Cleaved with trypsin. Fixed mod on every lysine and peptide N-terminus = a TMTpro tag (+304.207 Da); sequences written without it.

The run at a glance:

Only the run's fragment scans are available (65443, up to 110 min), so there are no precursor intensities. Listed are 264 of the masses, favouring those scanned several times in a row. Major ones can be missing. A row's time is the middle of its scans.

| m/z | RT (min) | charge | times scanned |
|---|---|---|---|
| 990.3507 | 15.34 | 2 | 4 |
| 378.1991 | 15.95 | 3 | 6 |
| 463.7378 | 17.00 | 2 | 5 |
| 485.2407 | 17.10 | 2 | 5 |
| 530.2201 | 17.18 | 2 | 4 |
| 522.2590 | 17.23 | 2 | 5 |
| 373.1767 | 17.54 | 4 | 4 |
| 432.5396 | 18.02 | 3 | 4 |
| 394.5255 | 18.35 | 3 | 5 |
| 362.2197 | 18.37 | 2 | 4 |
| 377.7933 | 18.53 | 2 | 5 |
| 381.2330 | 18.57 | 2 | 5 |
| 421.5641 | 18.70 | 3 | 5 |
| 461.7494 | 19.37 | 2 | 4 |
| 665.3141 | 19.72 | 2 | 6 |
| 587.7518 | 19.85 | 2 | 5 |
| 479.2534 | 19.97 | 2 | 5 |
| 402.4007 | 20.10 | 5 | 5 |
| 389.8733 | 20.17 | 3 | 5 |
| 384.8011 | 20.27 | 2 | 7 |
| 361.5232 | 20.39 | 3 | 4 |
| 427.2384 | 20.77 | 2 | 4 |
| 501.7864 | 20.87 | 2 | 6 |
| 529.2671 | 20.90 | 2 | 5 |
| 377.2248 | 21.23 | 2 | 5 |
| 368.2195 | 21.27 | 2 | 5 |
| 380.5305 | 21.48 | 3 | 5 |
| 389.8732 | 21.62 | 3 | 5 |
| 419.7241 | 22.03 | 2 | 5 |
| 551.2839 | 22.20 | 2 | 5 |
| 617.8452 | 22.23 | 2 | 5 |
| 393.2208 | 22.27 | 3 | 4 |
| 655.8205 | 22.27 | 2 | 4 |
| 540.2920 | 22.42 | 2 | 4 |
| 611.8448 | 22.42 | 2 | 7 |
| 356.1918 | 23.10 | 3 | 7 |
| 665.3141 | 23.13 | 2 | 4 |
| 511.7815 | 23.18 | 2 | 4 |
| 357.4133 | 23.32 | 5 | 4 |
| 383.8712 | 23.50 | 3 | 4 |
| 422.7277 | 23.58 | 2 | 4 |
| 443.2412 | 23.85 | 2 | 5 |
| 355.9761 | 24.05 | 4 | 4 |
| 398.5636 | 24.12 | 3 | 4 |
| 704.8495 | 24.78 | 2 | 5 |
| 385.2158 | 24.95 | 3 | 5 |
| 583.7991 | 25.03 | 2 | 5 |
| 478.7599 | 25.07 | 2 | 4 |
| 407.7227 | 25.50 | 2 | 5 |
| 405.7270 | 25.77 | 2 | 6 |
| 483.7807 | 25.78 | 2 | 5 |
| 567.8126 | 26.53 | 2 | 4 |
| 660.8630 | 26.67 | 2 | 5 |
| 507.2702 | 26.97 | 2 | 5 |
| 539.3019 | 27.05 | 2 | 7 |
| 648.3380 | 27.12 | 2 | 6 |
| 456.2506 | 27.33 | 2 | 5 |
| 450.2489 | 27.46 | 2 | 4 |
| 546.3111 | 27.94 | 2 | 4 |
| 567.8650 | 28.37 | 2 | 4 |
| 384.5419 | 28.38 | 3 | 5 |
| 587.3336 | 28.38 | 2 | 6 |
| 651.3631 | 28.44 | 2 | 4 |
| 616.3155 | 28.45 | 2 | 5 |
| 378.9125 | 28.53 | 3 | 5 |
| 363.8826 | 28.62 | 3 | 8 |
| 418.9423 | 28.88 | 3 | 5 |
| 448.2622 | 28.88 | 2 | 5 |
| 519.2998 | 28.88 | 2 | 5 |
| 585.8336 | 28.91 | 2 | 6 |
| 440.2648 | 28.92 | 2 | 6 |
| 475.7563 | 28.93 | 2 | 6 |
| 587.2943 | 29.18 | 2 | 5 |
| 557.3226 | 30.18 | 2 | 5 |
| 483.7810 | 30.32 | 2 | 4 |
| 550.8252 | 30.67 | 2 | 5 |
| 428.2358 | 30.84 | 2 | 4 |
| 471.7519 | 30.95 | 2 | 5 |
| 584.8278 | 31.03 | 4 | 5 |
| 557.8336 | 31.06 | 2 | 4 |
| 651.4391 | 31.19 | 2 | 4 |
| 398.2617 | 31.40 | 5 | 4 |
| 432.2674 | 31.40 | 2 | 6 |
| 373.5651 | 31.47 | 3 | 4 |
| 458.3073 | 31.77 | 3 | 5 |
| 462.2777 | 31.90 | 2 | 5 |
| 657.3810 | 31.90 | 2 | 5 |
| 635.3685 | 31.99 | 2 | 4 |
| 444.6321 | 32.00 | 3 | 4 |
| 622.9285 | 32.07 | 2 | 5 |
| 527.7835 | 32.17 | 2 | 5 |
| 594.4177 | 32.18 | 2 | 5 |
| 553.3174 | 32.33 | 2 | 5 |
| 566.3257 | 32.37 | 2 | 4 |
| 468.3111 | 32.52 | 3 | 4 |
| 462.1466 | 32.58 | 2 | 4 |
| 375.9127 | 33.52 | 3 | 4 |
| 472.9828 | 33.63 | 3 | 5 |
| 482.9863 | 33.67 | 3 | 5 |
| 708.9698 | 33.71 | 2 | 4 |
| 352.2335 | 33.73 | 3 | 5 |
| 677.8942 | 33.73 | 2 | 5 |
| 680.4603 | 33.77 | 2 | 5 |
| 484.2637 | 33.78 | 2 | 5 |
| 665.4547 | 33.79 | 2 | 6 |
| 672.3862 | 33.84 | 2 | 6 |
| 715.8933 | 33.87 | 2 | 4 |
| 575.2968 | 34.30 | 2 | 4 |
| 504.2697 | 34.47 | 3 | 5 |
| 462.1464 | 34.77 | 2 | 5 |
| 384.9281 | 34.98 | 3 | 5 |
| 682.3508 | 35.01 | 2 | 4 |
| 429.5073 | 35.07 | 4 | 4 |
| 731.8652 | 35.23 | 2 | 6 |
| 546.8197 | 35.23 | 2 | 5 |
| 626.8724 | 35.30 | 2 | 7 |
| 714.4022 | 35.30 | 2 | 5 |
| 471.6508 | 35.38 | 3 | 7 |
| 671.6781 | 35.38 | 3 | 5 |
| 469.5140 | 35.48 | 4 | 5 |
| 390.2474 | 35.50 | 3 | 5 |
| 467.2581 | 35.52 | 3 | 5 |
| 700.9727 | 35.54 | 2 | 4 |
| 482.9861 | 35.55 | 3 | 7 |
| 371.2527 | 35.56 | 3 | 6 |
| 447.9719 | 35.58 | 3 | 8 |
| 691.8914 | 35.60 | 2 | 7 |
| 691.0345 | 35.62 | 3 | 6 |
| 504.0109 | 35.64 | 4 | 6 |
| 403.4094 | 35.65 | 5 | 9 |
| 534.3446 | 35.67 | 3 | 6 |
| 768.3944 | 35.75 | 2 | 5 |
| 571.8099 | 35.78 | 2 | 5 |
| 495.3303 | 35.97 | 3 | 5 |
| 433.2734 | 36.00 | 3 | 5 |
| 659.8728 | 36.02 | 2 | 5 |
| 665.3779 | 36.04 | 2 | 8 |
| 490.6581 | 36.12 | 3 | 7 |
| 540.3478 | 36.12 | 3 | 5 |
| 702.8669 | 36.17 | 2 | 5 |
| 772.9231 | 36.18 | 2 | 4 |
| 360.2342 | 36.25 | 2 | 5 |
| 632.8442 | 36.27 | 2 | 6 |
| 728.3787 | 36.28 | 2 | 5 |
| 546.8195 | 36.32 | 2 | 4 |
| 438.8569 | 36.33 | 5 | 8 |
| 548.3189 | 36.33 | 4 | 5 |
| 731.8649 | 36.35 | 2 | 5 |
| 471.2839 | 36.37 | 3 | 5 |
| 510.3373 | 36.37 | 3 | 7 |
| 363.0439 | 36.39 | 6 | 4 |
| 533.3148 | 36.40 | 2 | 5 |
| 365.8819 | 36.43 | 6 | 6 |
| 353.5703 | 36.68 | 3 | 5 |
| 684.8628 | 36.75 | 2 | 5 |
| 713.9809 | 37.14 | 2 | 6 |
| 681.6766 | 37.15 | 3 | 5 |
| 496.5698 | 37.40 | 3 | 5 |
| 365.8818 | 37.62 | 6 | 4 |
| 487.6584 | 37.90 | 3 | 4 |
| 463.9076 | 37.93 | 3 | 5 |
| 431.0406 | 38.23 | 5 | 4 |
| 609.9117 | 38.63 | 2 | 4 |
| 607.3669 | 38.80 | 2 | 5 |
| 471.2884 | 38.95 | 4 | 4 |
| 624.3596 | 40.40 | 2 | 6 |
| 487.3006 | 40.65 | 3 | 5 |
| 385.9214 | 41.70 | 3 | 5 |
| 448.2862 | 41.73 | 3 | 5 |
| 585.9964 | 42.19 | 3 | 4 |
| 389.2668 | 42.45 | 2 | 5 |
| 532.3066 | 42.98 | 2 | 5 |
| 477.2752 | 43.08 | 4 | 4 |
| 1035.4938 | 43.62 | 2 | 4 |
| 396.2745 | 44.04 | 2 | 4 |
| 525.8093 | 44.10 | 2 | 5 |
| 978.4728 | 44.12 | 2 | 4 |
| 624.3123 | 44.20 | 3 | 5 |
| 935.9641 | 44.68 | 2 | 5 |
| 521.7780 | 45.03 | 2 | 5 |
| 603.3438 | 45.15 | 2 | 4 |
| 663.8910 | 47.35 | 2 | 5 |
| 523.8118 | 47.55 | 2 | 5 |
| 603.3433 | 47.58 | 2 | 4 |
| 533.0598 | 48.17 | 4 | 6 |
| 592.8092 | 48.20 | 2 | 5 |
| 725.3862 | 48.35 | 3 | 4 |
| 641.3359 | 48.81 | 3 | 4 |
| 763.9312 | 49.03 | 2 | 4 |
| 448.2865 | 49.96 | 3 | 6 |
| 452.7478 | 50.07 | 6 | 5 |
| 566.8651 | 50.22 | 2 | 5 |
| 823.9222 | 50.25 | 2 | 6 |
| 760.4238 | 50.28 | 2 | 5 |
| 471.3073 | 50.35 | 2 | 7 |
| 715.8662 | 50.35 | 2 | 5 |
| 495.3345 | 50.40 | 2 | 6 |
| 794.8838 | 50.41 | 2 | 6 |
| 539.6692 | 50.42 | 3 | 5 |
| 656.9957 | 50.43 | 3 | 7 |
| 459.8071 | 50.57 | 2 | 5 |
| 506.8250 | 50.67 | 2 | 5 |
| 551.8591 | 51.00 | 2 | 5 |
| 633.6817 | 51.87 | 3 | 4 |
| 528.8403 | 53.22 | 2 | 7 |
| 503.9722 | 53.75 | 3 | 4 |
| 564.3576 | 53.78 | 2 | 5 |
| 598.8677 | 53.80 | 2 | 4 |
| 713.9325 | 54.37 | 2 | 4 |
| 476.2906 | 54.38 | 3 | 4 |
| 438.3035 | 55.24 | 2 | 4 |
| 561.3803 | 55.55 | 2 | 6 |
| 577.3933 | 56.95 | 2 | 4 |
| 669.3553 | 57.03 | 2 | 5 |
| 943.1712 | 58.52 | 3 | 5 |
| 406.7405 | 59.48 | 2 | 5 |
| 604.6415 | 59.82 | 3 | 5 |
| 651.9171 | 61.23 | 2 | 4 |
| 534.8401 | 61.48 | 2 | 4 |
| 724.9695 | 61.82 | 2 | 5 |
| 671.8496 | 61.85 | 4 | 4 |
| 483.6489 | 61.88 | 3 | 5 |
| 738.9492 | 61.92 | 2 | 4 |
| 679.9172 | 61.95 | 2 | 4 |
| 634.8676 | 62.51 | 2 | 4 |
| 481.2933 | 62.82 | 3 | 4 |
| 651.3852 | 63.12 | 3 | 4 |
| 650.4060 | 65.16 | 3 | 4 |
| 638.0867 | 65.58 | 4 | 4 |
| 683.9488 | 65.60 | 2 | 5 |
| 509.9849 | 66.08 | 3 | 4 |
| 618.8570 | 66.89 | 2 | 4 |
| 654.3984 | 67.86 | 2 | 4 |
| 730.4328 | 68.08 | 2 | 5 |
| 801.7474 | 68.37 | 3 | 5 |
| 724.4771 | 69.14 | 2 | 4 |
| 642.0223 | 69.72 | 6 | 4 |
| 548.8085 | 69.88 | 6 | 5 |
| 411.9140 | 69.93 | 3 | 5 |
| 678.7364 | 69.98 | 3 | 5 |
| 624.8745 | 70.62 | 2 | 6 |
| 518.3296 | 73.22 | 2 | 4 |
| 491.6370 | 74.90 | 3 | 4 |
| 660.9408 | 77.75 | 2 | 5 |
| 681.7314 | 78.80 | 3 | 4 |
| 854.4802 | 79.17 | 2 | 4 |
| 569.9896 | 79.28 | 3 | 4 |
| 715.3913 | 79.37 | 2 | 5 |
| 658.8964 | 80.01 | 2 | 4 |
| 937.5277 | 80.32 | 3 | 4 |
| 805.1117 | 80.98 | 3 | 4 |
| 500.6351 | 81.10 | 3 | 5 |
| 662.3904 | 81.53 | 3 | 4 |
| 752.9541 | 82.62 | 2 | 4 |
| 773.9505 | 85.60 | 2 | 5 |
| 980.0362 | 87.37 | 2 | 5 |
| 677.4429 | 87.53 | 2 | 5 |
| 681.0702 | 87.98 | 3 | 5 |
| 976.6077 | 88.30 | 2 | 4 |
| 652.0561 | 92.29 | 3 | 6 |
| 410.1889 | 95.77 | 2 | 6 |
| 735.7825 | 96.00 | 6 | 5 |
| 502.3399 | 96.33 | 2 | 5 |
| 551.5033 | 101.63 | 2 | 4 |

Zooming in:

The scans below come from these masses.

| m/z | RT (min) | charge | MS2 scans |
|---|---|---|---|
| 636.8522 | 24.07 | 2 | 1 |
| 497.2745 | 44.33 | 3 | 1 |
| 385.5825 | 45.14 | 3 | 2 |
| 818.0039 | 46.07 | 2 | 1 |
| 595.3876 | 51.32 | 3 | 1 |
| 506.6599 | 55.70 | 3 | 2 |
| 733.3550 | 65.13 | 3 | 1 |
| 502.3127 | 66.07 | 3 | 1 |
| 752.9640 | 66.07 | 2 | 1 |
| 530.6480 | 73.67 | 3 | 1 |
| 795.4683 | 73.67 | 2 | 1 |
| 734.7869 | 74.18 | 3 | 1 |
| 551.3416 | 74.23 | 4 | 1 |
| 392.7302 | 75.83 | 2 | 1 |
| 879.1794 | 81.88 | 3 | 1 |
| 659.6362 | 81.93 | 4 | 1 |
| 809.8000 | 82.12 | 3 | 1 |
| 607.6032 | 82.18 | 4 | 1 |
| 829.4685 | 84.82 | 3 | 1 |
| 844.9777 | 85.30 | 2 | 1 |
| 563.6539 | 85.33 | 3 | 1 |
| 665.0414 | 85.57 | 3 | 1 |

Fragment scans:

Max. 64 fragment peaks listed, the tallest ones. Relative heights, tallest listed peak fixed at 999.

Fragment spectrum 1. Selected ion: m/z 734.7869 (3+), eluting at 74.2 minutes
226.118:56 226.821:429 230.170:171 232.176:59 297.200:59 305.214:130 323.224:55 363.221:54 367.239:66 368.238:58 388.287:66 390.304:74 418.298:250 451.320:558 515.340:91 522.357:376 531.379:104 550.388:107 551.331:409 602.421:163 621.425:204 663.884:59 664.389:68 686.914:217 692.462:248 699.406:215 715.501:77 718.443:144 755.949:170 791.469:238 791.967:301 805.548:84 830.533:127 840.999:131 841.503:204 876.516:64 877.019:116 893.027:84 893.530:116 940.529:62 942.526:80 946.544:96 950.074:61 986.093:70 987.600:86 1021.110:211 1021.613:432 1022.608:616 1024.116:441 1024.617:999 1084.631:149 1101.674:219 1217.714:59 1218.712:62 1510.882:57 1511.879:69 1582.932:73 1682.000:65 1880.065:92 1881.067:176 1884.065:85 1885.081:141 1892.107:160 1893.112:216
Assignment: LLAIDRDPQAIAVAK [99%]
Labelled peaks:
mz,ion
226.118,int(PQ)
305.214,whole tag
390.304,a1
418.298,b1
451.320,y1
522.357,y2
531.379,b2
551.331,b7^2
602.421,b3
621.425,y3
663.884,b9^2
664.389,b9^2 iso1
686.914,y10^2
692.462,y4
699.406,b10^2
715.501,b4
755.949,b11^2
791.469,b12^2
791.967,y12-H2O^2
805.548,y5
830.533,b5
840.999,b13^2
841.503,b13^2 iso1
876.516,b14^2
877.019,b14^2 iso1
893.027,y14^2
893.530,y14^2 iso1
987.600,y7-NH3
1084.631,b7-NH3
1101.674,b7
1510.882,b11
1511.879,b11 iso1
1582.932,y12-H2O

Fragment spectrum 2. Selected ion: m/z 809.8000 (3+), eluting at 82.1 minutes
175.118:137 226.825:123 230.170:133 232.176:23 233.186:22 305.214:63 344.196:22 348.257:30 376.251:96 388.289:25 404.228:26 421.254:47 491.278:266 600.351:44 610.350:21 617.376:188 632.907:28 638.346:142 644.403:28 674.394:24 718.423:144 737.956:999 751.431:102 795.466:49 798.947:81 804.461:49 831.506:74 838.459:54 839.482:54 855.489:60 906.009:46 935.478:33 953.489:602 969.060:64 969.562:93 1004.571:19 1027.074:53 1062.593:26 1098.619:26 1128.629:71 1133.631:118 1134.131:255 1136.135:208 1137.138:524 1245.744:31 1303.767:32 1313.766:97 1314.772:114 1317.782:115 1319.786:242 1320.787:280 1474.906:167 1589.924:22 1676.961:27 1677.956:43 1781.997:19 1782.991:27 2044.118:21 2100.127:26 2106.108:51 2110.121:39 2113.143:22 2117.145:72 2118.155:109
Assignment: ADFLSDPNKITPVFVR [99%]
Labelled peaks:
mz,ion
175.118,y1
305.214,whole tag
344.196,int(PVF)
348.257,a1
376.251,b1
404.228,y3-NH3
421.254,y3
491.278,b2
600.351,y5-NH3
610.350,a3
617.376,y5
638.346,b3
644.403,int(PNK)
718.423,y6
737.956,y10^2
751.431,b4
795.466,y11^2
798.947,b9^2
831.506,y7
838.459,b5
855.489,b10^2
906.009,b11^2
935.478,b6-H2O
953.489,b6
969.060,y14^2
969.562,y14^2 iso1
1474.906,y10
1589.924,y11
1676.961,y12
1677.956,y12 iso1

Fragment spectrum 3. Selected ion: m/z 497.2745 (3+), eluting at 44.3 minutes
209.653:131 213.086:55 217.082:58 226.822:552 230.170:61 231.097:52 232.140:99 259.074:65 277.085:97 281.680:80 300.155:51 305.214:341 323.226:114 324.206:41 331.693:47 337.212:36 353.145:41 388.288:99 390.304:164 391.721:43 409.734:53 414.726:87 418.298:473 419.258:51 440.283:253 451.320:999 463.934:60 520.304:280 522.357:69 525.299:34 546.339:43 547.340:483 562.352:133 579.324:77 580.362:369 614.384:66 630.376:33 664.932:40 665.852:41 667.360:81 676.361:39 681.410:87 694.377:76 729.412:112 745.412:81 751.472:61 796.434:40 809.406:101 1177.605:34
Assignment: IEM(ox)DTEK [99%]
Labelled peaks:
mz,ion
213.086,int(TE-H2O)
217.082,int(DT)
231.097,int(TE)
259.074,int(EM(ox)-H2O)
277.085,int(EM(ox))
281.680,y2-H2O^2
305.214,whole tag
390.304,a1
418.298,b1
451.320,y1
547.340,b2
562.352,y2-H2O
580.362,y2
630.376,b3-CH4SO
676.361,b3-H2O
681.410,y3
694.377,b3
796.434,y4
809.406,b4

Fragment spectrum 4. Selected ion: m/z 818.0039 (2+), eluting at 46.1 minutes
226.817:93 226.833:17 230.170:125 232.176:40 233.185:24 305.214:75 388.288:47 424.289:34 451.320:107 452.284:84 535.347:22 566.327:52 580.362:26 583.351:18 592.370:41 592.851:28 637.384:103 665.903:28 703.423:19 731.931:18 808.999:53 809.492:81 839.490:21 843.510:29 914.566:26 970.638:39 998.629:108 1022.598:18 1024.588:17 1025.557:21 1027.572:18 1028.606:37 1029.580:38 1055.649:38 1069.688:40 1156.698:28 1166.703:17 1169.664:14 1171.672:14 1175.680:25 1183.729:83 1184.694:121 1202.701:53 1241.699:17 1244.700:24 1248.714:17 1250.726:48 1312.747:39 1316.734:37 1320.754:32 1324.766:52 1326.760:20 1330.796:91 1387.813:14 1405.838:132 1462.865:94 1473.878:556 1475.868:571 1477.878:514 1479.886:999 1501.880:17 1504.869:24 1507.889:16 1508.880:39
Assignment: none found

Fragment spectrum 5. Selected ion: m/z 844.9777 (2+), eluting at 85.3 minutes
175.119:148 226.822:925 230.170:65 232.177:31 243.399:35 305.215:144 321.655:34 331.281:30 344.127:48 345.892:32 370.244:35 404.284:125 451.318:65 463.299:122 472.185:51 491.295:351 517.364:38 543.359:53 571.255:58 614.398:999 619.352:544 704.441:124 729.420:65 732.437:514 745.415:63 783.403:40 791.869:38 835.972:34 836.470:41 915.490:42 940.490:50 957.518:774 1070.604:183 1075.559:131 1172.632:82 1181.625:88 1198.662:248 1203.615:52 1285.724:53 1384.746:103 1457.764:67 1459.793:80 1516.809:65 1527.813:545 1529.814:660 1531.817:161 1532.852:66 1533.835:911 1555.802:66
Assignment: WQIPMDAGVVLR [99%]
Labelled peaks:
mz,ion
175.119,y1
305.215,whole tag
344.127,int(PMD)
370.244,y3-NH3
463.299,a1
472.185,int(PMDAG)
491.295,b1
543.359,y5
571.255,int(PMDAGV)
614.398,y6
619.352,b2
704.441,a3
729.420,y7
732.437,b3
835.972,parent-H2O^2
836.470,parent-NH3^2
940.490,y9-NH3
957.518,y9
1070.604,y10
1075.559,b6
1181.625,y11-NH3
1198.662,y11
1203.615,b8

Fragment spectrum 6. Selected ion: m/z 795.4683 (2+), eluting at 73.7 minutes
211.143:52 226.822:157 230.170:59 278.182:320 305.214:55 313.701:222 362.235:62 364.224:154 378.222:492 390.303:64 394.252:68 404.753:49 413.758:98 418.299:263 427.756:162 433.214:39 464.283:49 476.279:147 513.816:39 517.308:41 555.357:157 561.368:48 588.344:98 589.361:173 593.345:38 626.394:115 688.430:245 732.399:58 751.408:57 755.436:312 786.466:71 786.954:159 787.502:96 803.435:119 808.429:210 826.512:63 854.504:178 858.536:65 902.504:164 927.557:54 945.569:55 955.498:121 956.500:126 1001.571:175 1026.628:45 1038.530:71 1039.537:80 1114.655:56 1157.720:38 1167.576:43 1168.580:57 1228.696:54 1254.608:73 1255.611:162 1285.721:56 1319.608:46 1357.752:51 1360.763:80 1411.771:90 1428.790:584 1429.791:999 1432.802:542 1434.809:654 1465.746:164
Assignment: GNLVVASVLSGNR [99%]
Labelled peaks:
mz,ion
305.214,whole tag
362.235,b1
433.214,y4
476.279,b2
561.368,a3
589.361,b3
688.430,b4
732.399,y7
786.466,parent-H2O^2
786.954,parent-NH3^2
787.502,b5
803.435,y8
858.536,b6
902.504,y9
927.557,b7-H2O
945.569,b7
1001.571,y10
1026.628,b8-H2O
1114.655,y11
1157.720,b9
1228.696,y12
Looks chimeric with: IHAEVPLSEM(ox)FGYATQLR, 3+, precursor 794.75. Ions: y4 517.308, b2 555.357, y5 588.344, b3 626.394, y6 751.408, b4 755.436, y7 808.429, b5 854.504, y8 955.498

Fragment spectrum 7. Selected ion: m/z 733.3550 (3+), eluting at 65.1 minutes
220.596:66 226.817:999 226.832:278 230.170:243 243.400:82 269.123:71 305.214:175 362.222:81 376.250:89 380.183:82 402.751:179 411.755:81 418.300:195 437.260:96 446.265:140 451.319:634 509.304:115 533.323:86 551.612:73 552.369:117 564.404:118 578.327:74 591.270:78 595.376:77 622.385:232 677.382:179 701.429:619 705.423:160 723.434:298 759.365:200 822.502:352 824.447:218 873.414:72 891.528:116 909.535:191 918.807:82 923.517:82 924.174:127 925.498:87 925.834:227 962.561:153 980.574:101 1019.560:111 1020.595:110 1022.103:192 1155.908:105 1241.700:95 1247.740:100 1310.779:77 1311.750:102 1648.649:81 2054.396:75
Assignment: DLSGFVDGTENPAGEETR [90%]
Labelled peaks:
mz,ion
305.214,whole tag
380.183,y7^2
533.323,b2
591.270,y5
677.382,b4
759.365,y7
824.447,b5
873.414,y8
923.517,b6

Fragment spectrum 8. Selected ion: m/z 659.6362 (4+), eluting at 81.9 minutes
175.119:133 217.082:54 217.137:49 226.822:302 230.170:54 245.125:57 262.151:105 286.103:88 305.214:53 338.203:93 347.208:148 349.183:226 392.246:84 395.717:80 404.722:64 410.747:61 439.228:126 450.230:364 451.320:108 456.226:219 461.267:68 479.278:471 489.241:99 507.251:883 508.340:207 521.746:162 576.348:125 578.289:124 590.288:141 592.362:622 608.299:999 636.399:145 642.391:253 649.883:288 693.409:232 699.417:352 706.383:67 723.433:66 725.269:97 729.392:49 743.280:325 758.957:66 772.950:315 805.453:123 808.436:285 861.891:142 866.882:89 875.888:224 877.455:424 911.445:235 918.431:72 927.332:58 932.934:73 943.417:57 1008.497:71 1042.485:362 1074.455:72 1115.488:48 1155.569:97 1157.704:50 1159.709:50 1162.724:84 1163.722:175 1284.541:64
Assignment: IDKGEFVFLTGPSGAGK [90%]
Labelled peaks:
mz,ion
305.214,whole tag
410.747,y6^2
451.320,y1
508.340,y2
576.348,b5^2
636.399,y4
649.883,b6^2
699.417,b7^2
723.433,y5
772.950,b8^2

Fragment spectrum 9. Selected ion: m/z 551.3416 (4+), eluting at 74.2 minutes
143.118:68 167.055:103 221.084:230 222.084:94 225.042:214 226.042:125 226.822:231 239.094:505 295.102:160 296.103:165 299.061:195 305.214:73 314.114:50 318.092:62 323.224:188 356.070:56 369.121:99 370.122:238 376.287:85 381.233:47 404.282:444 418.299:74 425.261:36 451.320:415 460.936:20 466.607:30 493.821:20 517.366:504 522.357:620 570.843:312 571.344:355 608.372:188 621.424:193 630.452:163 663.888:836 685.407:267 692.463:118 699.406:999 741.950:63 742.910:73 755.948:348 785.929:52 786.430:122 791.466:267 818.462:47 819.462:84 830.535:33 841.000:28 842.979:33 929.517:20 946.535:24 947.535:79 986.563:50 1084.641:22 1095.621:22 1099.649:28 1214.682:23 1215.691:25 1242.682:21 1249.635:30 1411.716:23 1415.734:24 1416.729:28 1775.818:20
Same neutral mass as scan 1, at another charge and at about the same time. Recurring here: that scan's b10^2, b11^2, b12^2, b13^2, y1, y2, y3 and y4.
Assignment: LLAIDRDPQAIAVAK [99%]
Labelled peaks:
mz,ion
305.214,whole tag
418.299,b1
451.320,y1
493.821,b6^2
522.357,y2
621.424,y3
663.888,b9^2
692.463,y4
699.406,b10^2
755.948,b11^2
791.466,b12^2
830.535,b5
841.000,b13^2

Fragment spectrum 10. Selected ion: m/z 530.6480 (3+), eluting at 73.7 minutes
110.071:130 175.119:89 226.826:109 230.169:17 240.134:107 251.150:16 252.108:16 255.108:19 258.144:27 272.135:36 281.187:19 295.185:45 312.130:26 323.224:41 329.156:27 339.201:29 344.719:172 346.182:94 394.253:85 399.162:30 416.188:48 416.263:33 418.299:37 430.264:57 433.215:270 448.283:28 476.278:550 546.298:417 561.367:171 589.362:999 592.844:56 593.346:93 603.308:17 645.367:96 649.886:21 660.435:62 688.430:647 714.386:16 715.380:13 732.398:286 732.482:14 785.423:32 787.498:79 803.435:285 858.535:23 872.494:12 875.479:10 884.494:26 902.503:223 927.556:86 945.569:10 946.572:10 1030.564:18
The same neutral mass as scan 6, in a different charge state and at about the same time. The peaks in common include that scan's b4, b5, b6, b7, y4, y7, y8 and y9.
Assignment: GNLVVASVLSGNR [99%]
Labelled peaks:
mz,ion
175.119,y1
240.134,int(VAS-H2O)
258.144,int(VAS)
272.135,y2-NH3
329.156,y3-NH3
346.182,y3
416.188,y4-NH3
433.215,y4
448.283,a2
476.278,b2
546.298,y5
561.367,a3
589.362,b3
645.367,y6
660.435,a4
688.430,b4
714.386,y7-H2O
732.398,y7
785.423,y8-H2O
787.498,b5
803.435,y8
858.535,b6
884.494,y9-H2O
902.503,y9
927.556,b7-H2O
945.569,b7
946.572,b7 iso1

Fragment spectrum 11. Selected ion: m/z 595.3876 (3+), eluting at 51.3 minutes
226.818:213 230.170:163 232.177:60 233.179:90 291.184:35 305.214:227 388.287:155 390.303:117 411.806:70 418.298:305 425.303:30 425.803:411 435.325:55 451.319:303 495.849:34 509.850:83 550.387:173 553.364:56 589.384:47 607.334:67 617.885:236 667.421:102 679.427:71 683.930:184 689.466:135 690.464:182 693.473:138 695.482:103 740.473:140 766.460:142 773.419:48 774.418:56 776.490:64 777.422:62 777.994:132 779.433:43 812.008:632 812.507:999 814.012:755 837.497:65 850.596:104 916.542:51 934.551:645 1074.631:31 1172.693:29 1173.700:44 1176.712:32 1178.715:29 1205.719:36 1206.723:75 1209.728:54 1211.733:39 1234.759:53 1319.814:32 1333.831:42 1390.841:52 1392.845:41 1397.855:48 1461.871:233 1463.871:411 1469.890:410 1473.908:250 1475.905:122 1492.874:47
Assignment: LKPASEVK [99%]
Labelled peaks:
mz,ion
305.214,whole tag
390.303,a1
418.298,b1
425.803,b2^2
451.319,y1
509.850,b4^2
550.387,y2
553.364,b5^2
589.384,parent-H2O^3
617.885,b6^2
667.421,b7^2
679.427,y3
683.930,y7^2
766.460,y4
837.497,y5
850.596,b2
916.542,y6-H2O
934.551,y6
1234.759,b6
1333.831,b7

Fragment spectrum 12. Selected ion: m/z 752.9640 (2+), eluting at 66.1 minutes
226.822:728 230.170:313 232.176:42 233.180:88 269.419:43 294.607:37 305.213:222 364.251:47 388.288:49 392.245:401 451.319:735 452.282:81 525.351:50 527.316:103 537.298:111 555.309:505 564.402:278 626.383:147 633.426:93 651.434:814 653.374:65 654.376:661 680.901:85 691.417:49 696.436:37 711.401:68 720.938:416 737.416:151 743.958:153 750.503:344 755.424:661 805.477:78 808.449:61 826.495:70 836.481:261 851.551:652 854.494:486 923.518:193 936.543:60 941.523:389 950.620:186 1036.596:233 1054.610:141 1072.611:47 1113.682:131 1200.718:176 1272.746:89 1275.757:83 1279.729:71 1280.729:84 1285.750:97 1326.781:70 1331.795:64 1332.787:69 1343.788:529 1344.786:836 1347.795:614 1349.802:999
Assignment: SYVTVSLK [99%]
Labelled peaks:
mz,ion
305.213,whole tag
364.251,a1
392.245,b1
451.319,y1
527.316,a2
537.298,b2-H2O
555.309,b2
564.402,y2
626.383,a3
633.426,y3-H2O
651.434,y3
654.376,b3
737.416,b4-H2O
743.958,parent-H2O^2
750.503,y4
755.424,b4
826.495,a5
836.481,b5-H2O
851.551,y5
854.494,b5
923.518,b6-H2O
941.523,b6
950.620,y6
1036.596,b7-H2O
1054.610,b7
1113.682,y7

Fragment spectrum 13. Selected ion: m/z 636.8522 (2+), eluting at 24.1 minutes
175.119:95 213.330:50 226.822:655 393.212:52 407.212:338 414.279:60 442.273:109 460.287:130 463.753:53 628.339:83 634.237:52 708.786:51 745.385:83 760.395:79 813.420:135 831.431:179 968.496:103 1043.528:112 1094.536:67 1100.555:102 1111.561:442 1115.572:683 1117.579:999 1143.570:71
Assignment: HANGEIATR [99%]
Labelled peaks:
mz,ion
175.119,y1
407.212,b5^2
414.279,a1
442.273,b1
460.287,y4
463.753,b6^2
628.339,parent-NH3^2
760.395,y7
813.420,b5
831.431,y8

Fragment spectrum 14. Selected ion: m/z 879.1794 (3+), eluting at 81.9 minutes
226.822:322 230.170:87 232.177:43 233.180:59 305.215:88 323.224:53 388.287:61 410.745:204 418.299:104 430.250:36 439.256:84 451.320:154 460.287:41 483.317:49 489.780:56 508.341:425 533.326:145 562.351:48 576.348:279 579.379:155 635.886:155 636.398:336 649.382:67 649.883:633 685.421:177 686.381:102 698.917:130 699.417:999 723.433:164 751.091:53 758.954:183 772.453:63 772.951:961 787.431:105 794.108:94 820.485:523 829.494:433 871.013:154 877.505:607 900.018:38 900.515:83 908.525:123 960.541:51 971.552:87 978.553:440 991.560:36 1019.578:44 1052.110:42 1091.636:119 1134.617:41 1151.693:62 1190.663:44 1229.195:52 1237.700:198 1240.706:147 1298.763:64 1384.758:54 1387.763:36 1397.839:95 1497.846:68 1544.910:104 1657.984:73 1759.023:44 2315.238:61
The same neutral mass as scan 8, at another charge and at about the same time. The peaks in common include scan 8's b6^2, b7^2, b8^2, y1, y2, y4, y5 and y6^2.
Assignment: IDKGEFVFLTGPSGAGK [99%]
Labelled peaks:
mz,ion
305.215,whole tag
410.745,y6^2
418.299,b1
430.250,y7-H2O^2
439.256,y7^2
451.320,y1
483.317,b3^2
489.780,y8^2
508.341,y2
533.326,b2
562.351,y3-NH3
576.348,b5^2
579.379,y3
636.398,y4
649.883,b6^2
699.417,b7^2
723.433,y5
772.951,b8^2
820.485,y6
829.494,b9^2
871.013,b10-H2O^2
877.505,y7
900.018,b11-NH3^2
908.525,b11^2
960.541,y8-H2O
978.553,y8
991.560,b13-H2O^2
1052.110,y15^2
1091.636,y9
1151.693,b5
1298.763,b6
1397.839,b7
1657.984,b9
1759.023,b10

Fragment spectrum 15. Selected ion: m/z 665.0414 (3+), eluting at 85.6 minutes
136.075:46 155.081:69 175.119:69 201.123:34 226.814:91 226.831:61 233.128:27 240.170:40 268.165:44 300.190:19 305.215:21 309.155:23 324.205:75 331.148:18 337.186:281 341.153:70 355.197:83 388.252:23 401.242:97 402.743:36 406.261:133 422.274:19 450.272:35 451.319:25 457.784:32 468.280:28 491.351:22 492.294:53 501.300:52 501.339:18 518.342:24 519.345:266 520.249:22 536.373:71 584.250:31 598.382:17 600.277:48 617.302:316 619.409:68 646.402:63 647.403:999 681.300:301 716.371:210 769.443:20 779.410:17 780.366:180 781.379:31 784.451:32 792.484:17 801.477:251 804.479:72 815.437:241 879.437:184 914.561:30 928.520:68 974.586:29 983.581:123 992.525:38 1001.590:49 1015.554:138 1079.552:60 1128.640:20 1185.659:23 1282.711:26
Assignment: TLQPGLSLVVPFM(ox)DR [99%]
Labelled peaks:
mz,ion
155.081,int(PG)
175.119,y1
201.123,int(LS)
268.165,int(PGL)
300.190,int(SLV)
305.215,whole tag
309.155,y5-CH4SO^2
341.153,y5^2
355.197,int(PGLS)
406.261,b1
468.280,int(PGLSL)
491.351,a2
501.339,b2-H2O
519.345,b2
520.249,y4-CH4SO
584.250,y4
617.302,y5-CH4SO
619.409,a3
647.403,b3
681.300,y5
716.371,y6-CH4SO
780.366,y6
784.451,b5-NH3
801.477,b5
815.437,y7-CH4SO
879.437,y7
914.561,b6
928.520,y8-CH4SO
983.581,b7-H2O
992.525,y8
1001.590,b7
1015.554,y9-CH4SO
1079.552,y9
1128.640,y10-CH4SO
1185.659,y11-CH4SO
1282.711,y12-CH4SO

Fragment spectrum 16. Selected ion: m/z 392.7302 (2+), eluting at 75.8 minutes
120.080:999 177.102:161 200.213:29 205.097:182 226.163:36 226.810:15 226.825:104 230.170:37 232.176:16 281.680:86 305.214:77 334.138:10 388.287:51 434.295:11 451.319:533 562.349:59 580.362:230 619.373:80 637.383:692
Assignment: unknown

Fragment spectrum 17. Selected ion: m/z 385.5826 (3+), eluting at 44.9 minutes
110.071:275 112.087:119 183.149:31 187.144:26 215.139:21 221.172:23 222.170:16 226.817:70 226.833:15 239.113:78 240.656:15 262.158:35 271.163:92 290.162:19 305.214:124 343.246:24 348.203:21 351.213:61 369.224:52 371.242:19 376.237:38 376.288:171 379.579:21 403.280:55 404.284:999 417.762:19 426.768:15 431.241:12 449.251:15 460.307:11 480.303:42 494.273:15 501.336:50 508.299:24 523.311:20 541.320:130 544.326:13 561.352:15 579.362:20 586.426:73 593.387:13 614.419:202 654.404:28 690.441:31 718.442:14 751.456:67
Assignment: VPLVRE(-h2o)R [70%]
Labelled peaks:
mz,ion
112.087,imm(R-NH3)
262.158,y4-H2O^2
271.163,y4^2
305.214,whole tag
376.288,a1
379.579,parent-H2O^3
404.284,b1
501.336,b2
523.311,y4-H2O
541.320,y4
586.426,a3
614.419,b3
654.404,y5
751.456,y6

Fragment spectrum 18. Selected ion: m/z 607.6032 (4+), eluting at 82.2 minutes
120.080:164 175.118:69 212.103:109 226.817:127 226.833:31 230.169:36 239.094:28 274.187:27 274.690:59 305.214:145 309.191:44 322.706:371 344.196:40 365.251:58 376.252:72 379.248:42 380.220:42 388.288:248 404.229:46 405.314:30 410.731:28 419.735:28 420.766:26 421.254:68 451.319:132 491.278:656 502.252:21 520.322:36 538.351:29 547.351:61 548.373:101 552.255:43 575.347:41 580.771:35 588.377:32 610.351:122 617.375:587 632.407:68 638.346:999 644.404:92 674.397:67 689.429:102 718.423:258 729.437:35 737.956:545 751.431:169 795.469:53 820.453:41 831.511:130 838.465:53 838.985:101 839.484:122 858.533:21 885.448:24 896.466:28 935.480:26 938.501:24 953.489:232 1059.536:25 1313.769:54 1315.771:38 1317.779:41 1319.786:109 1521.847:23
The same neutral mass as scan 2, in a different charge state and at about the same time. The peaks in common include that scan's b6, y1, y3, y5, y6, y7, y10^2 and y11^2.
Assignment: ADFLSDPNKITPVFVR [99%]
Labelled peaks:
mz,ion
120.080,imm(F)
175.118,y1
212.103,int(PN)
274.187,y2
305.214,whole tag
309.191,y5^2
344.196,int(PVF)
376.252,b1
404.229,y3-NH3
421.254,y3
491.278,b2
520.322,y4
547.351,int(NK)
610.351,a3
617.375,y5
632.407,y8^2
638.346,b3
644.404,int(PNK)
689.429,y9^2
718.423,y6
729.437,y10-NH3^2
737.956,y10^2
751.431,b4
795.469,y11^2
820.453,b5-H2O
831.511,y7
838.465,b5
838.985,y12^2
839.484,y12^2 iso1
858.533,int(PNKIT)
935.480,b6-H2O
953.489,b6

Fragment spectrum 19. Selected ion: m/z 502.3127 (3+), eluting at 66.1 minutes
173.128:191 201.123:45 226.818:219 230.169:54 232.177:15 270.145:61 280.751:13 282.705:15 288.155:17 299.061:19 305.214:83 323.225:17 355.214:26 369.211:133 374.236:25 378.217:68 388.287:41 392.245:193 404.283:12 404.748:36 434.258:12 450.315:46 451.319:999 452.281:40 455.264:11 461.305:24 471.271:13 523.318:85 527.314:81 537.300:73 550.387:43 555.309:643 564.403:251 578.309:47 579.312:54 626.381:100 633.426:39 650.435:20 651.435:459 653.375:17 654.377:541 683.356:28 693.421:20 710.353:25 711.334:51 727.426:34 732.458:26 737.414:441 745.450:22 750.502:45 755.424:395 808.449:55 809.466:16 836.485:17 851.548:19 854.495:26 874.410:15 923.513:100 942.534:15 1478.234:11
The same neutral mass as scan 12, at another charge and at about the same time. The peaks in common include scan 12's b3, b4, b5, y1, y2, y3, y4 and y5.
Assignment: SYVTVSLK [99%]
Labelled peaks:
mz,ion
173.128,int(VT-CO)
201.123,int(VT)
270.145,int(TVS-H2O)
282.705,y2^2
288.155,int(TVS)
305.214,whole tag
392.245,b1
451.319,y1
527.314,a2
537.300,b2-H2O
555.309,b2
564.403,y2
626.381,a3
633.426,y3-H2O
651.435,y3
654.377,b3
727.426,a4
737.414,b4-H2O
750.502,y4
755.424,b4
836.485,b5-H2O
851.548,y5
854.495,b5
923.513,b6-H2O

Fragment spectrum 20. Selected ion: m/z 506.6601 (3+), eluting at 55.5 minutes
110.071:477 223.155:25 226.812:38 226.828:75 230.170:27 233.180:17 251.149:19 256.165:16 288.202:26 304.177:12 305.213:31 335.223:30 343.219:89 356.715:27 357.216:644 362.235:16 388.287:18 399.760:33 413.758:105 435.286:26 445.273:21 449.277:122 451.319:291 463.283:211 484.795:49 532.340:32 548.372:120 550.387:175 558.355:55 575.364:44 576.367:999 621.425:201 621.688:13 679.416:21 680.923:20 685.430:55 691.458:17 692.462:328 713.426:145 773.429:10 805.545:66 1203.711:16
Assignment: GTLHIAAVK [99%]
Labelled peaks:
mz,ion
110.071,imm(H)
223.155,int(LH-CO)
251.149,int(LH)
256.165,int(IAA)
305.213,whole tag
357.216,b4^2
362.235,b1
413.758,b5^2
435.286,a2
445.273,b2-H2O
449.277,b6^2
451.319,y1
463.283,b2
484.795,b7^2
548.372,a3
550.387,y2
558.355,b3-H2O
576.367,b3
621.425,y3
685.430,a4
692.462,y4
713.426,b4
805.545,y5

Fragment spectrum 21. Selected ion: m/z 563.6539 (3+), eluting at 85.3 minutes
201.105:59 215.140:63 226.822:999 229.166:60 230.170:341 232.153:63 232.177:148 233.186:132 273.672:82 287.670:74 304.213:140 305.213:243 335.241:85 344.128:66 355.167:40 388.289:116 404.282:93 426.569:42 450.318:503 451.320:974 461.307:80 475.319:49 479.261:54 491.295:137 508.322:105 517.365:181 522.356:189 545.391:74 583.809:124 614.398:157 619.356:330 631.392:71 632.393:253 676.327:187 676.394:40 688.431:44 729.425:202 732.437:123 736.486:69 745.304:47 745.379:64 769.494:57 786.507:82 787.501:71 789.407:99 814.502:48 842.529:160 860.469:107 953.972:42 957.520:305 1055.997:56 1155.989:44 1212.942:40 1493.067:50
Same neutral mass as scan 5, in a different charge state and at about the same time. Recurring here: scan 5's b1, b2, b3, y6, y7 and y9.
Assignment: WQIPMDAGVVLR [99%]
Labelled peaks:
mz,ion
305.213,whole tag
479.261,y9^2
491.295,b1
614.398,y6
619.356,b2
729.425,y7
732.437,b3
860.469,y8
957.520,y9

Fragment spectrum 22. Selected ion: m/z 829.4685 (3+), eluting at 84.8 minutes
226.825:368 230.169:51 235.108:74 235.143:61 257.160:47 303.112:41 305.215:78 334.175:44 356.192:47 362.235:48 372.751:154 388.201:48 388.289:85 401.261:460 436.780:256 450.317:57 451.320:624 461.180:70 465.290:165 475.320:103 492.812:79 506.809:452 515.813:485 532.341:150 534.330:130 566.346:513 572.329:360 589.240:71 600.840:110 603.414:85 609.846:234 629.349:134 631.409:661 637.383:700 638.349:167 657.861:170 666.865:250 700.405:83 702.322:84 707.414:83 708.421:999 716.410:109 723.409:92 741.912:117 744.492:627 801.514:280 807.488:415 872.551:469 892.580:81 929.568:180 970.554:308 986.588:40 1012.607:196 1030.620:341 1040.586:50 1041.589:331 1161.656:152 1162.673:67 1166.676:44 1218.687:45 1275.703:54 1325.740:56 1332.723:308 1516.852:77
Assignment: GLGVLGAGTMGGGIAYVAADK [99%]
Labelled peaks:
mz,ion
235.108,int(AY)
303.112,int(MGGG)
305.215,whole tag
334.175,int(AYV)
362.235,b1
451.320,y1
475.320,b2
532.341,b3
566.346,y2
603.414,a4
631.409,b4
637.383,y3
708.421,y4
744.492,b5
801.514,b6
807.488,y5
872.551,b7
929.568,b8
970.554,y6
1012.607,b9-H2O
1030.620,b9
1041.589,y7
1161.656,b10
1218.687,b11
1275.703,b12
1325.740,y11
1332.723,b13
1516.852,b15

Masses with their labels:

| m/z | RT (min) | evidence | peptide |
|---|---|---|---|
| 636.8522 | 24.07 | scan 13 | HANGEIATR |
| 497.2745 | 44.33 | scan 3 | IEM(ox)DTEK |
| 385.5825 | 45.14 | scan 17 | VPLVRE(-h2o)R (uncertain) |
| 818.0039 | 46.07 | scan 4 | unlabelled |
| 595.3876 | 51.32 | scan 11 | LKPASEVK |
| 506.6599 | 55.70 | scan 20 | GTLHIAAVK |
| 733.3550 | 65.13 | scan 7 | DLSGFVDGTENPAGEETR |
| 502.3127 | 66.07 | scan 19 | SYVTVSLK |
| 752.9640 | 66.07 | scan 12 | SYVTVSLK |
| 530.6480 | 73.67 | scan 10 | GNLVVASVLSGNR |
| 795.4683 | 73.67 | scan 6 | GNLVVASVLSGNR |
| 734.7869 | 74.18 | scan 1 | LLAIDRDPQAIAVAK |
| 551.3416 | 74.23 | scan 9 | LLAIDRDPQAIAVAK |
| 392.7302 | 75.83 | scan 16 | unlabelled |
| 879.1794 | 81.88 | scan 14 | IDKGEFVFLTGPSGAGK |
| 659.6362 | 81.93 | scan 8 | IDKGEFVFLTGPSGAGK |
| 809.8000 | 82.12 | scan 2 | ADFLSDPNKITPVFVR |
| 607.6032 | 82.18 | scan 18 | ADFLSDPNKITPVFVR |
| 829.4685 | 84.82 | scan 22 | GLGVLGAGTMGGGIAYVAADK |
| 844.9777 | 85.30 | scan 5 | WQIPMDAGVVLR |
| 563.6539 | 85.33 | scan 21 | WQIPMDAGVVLR |
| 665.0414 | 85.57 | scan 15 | TLQPGLSLVVPFM(ox)DR |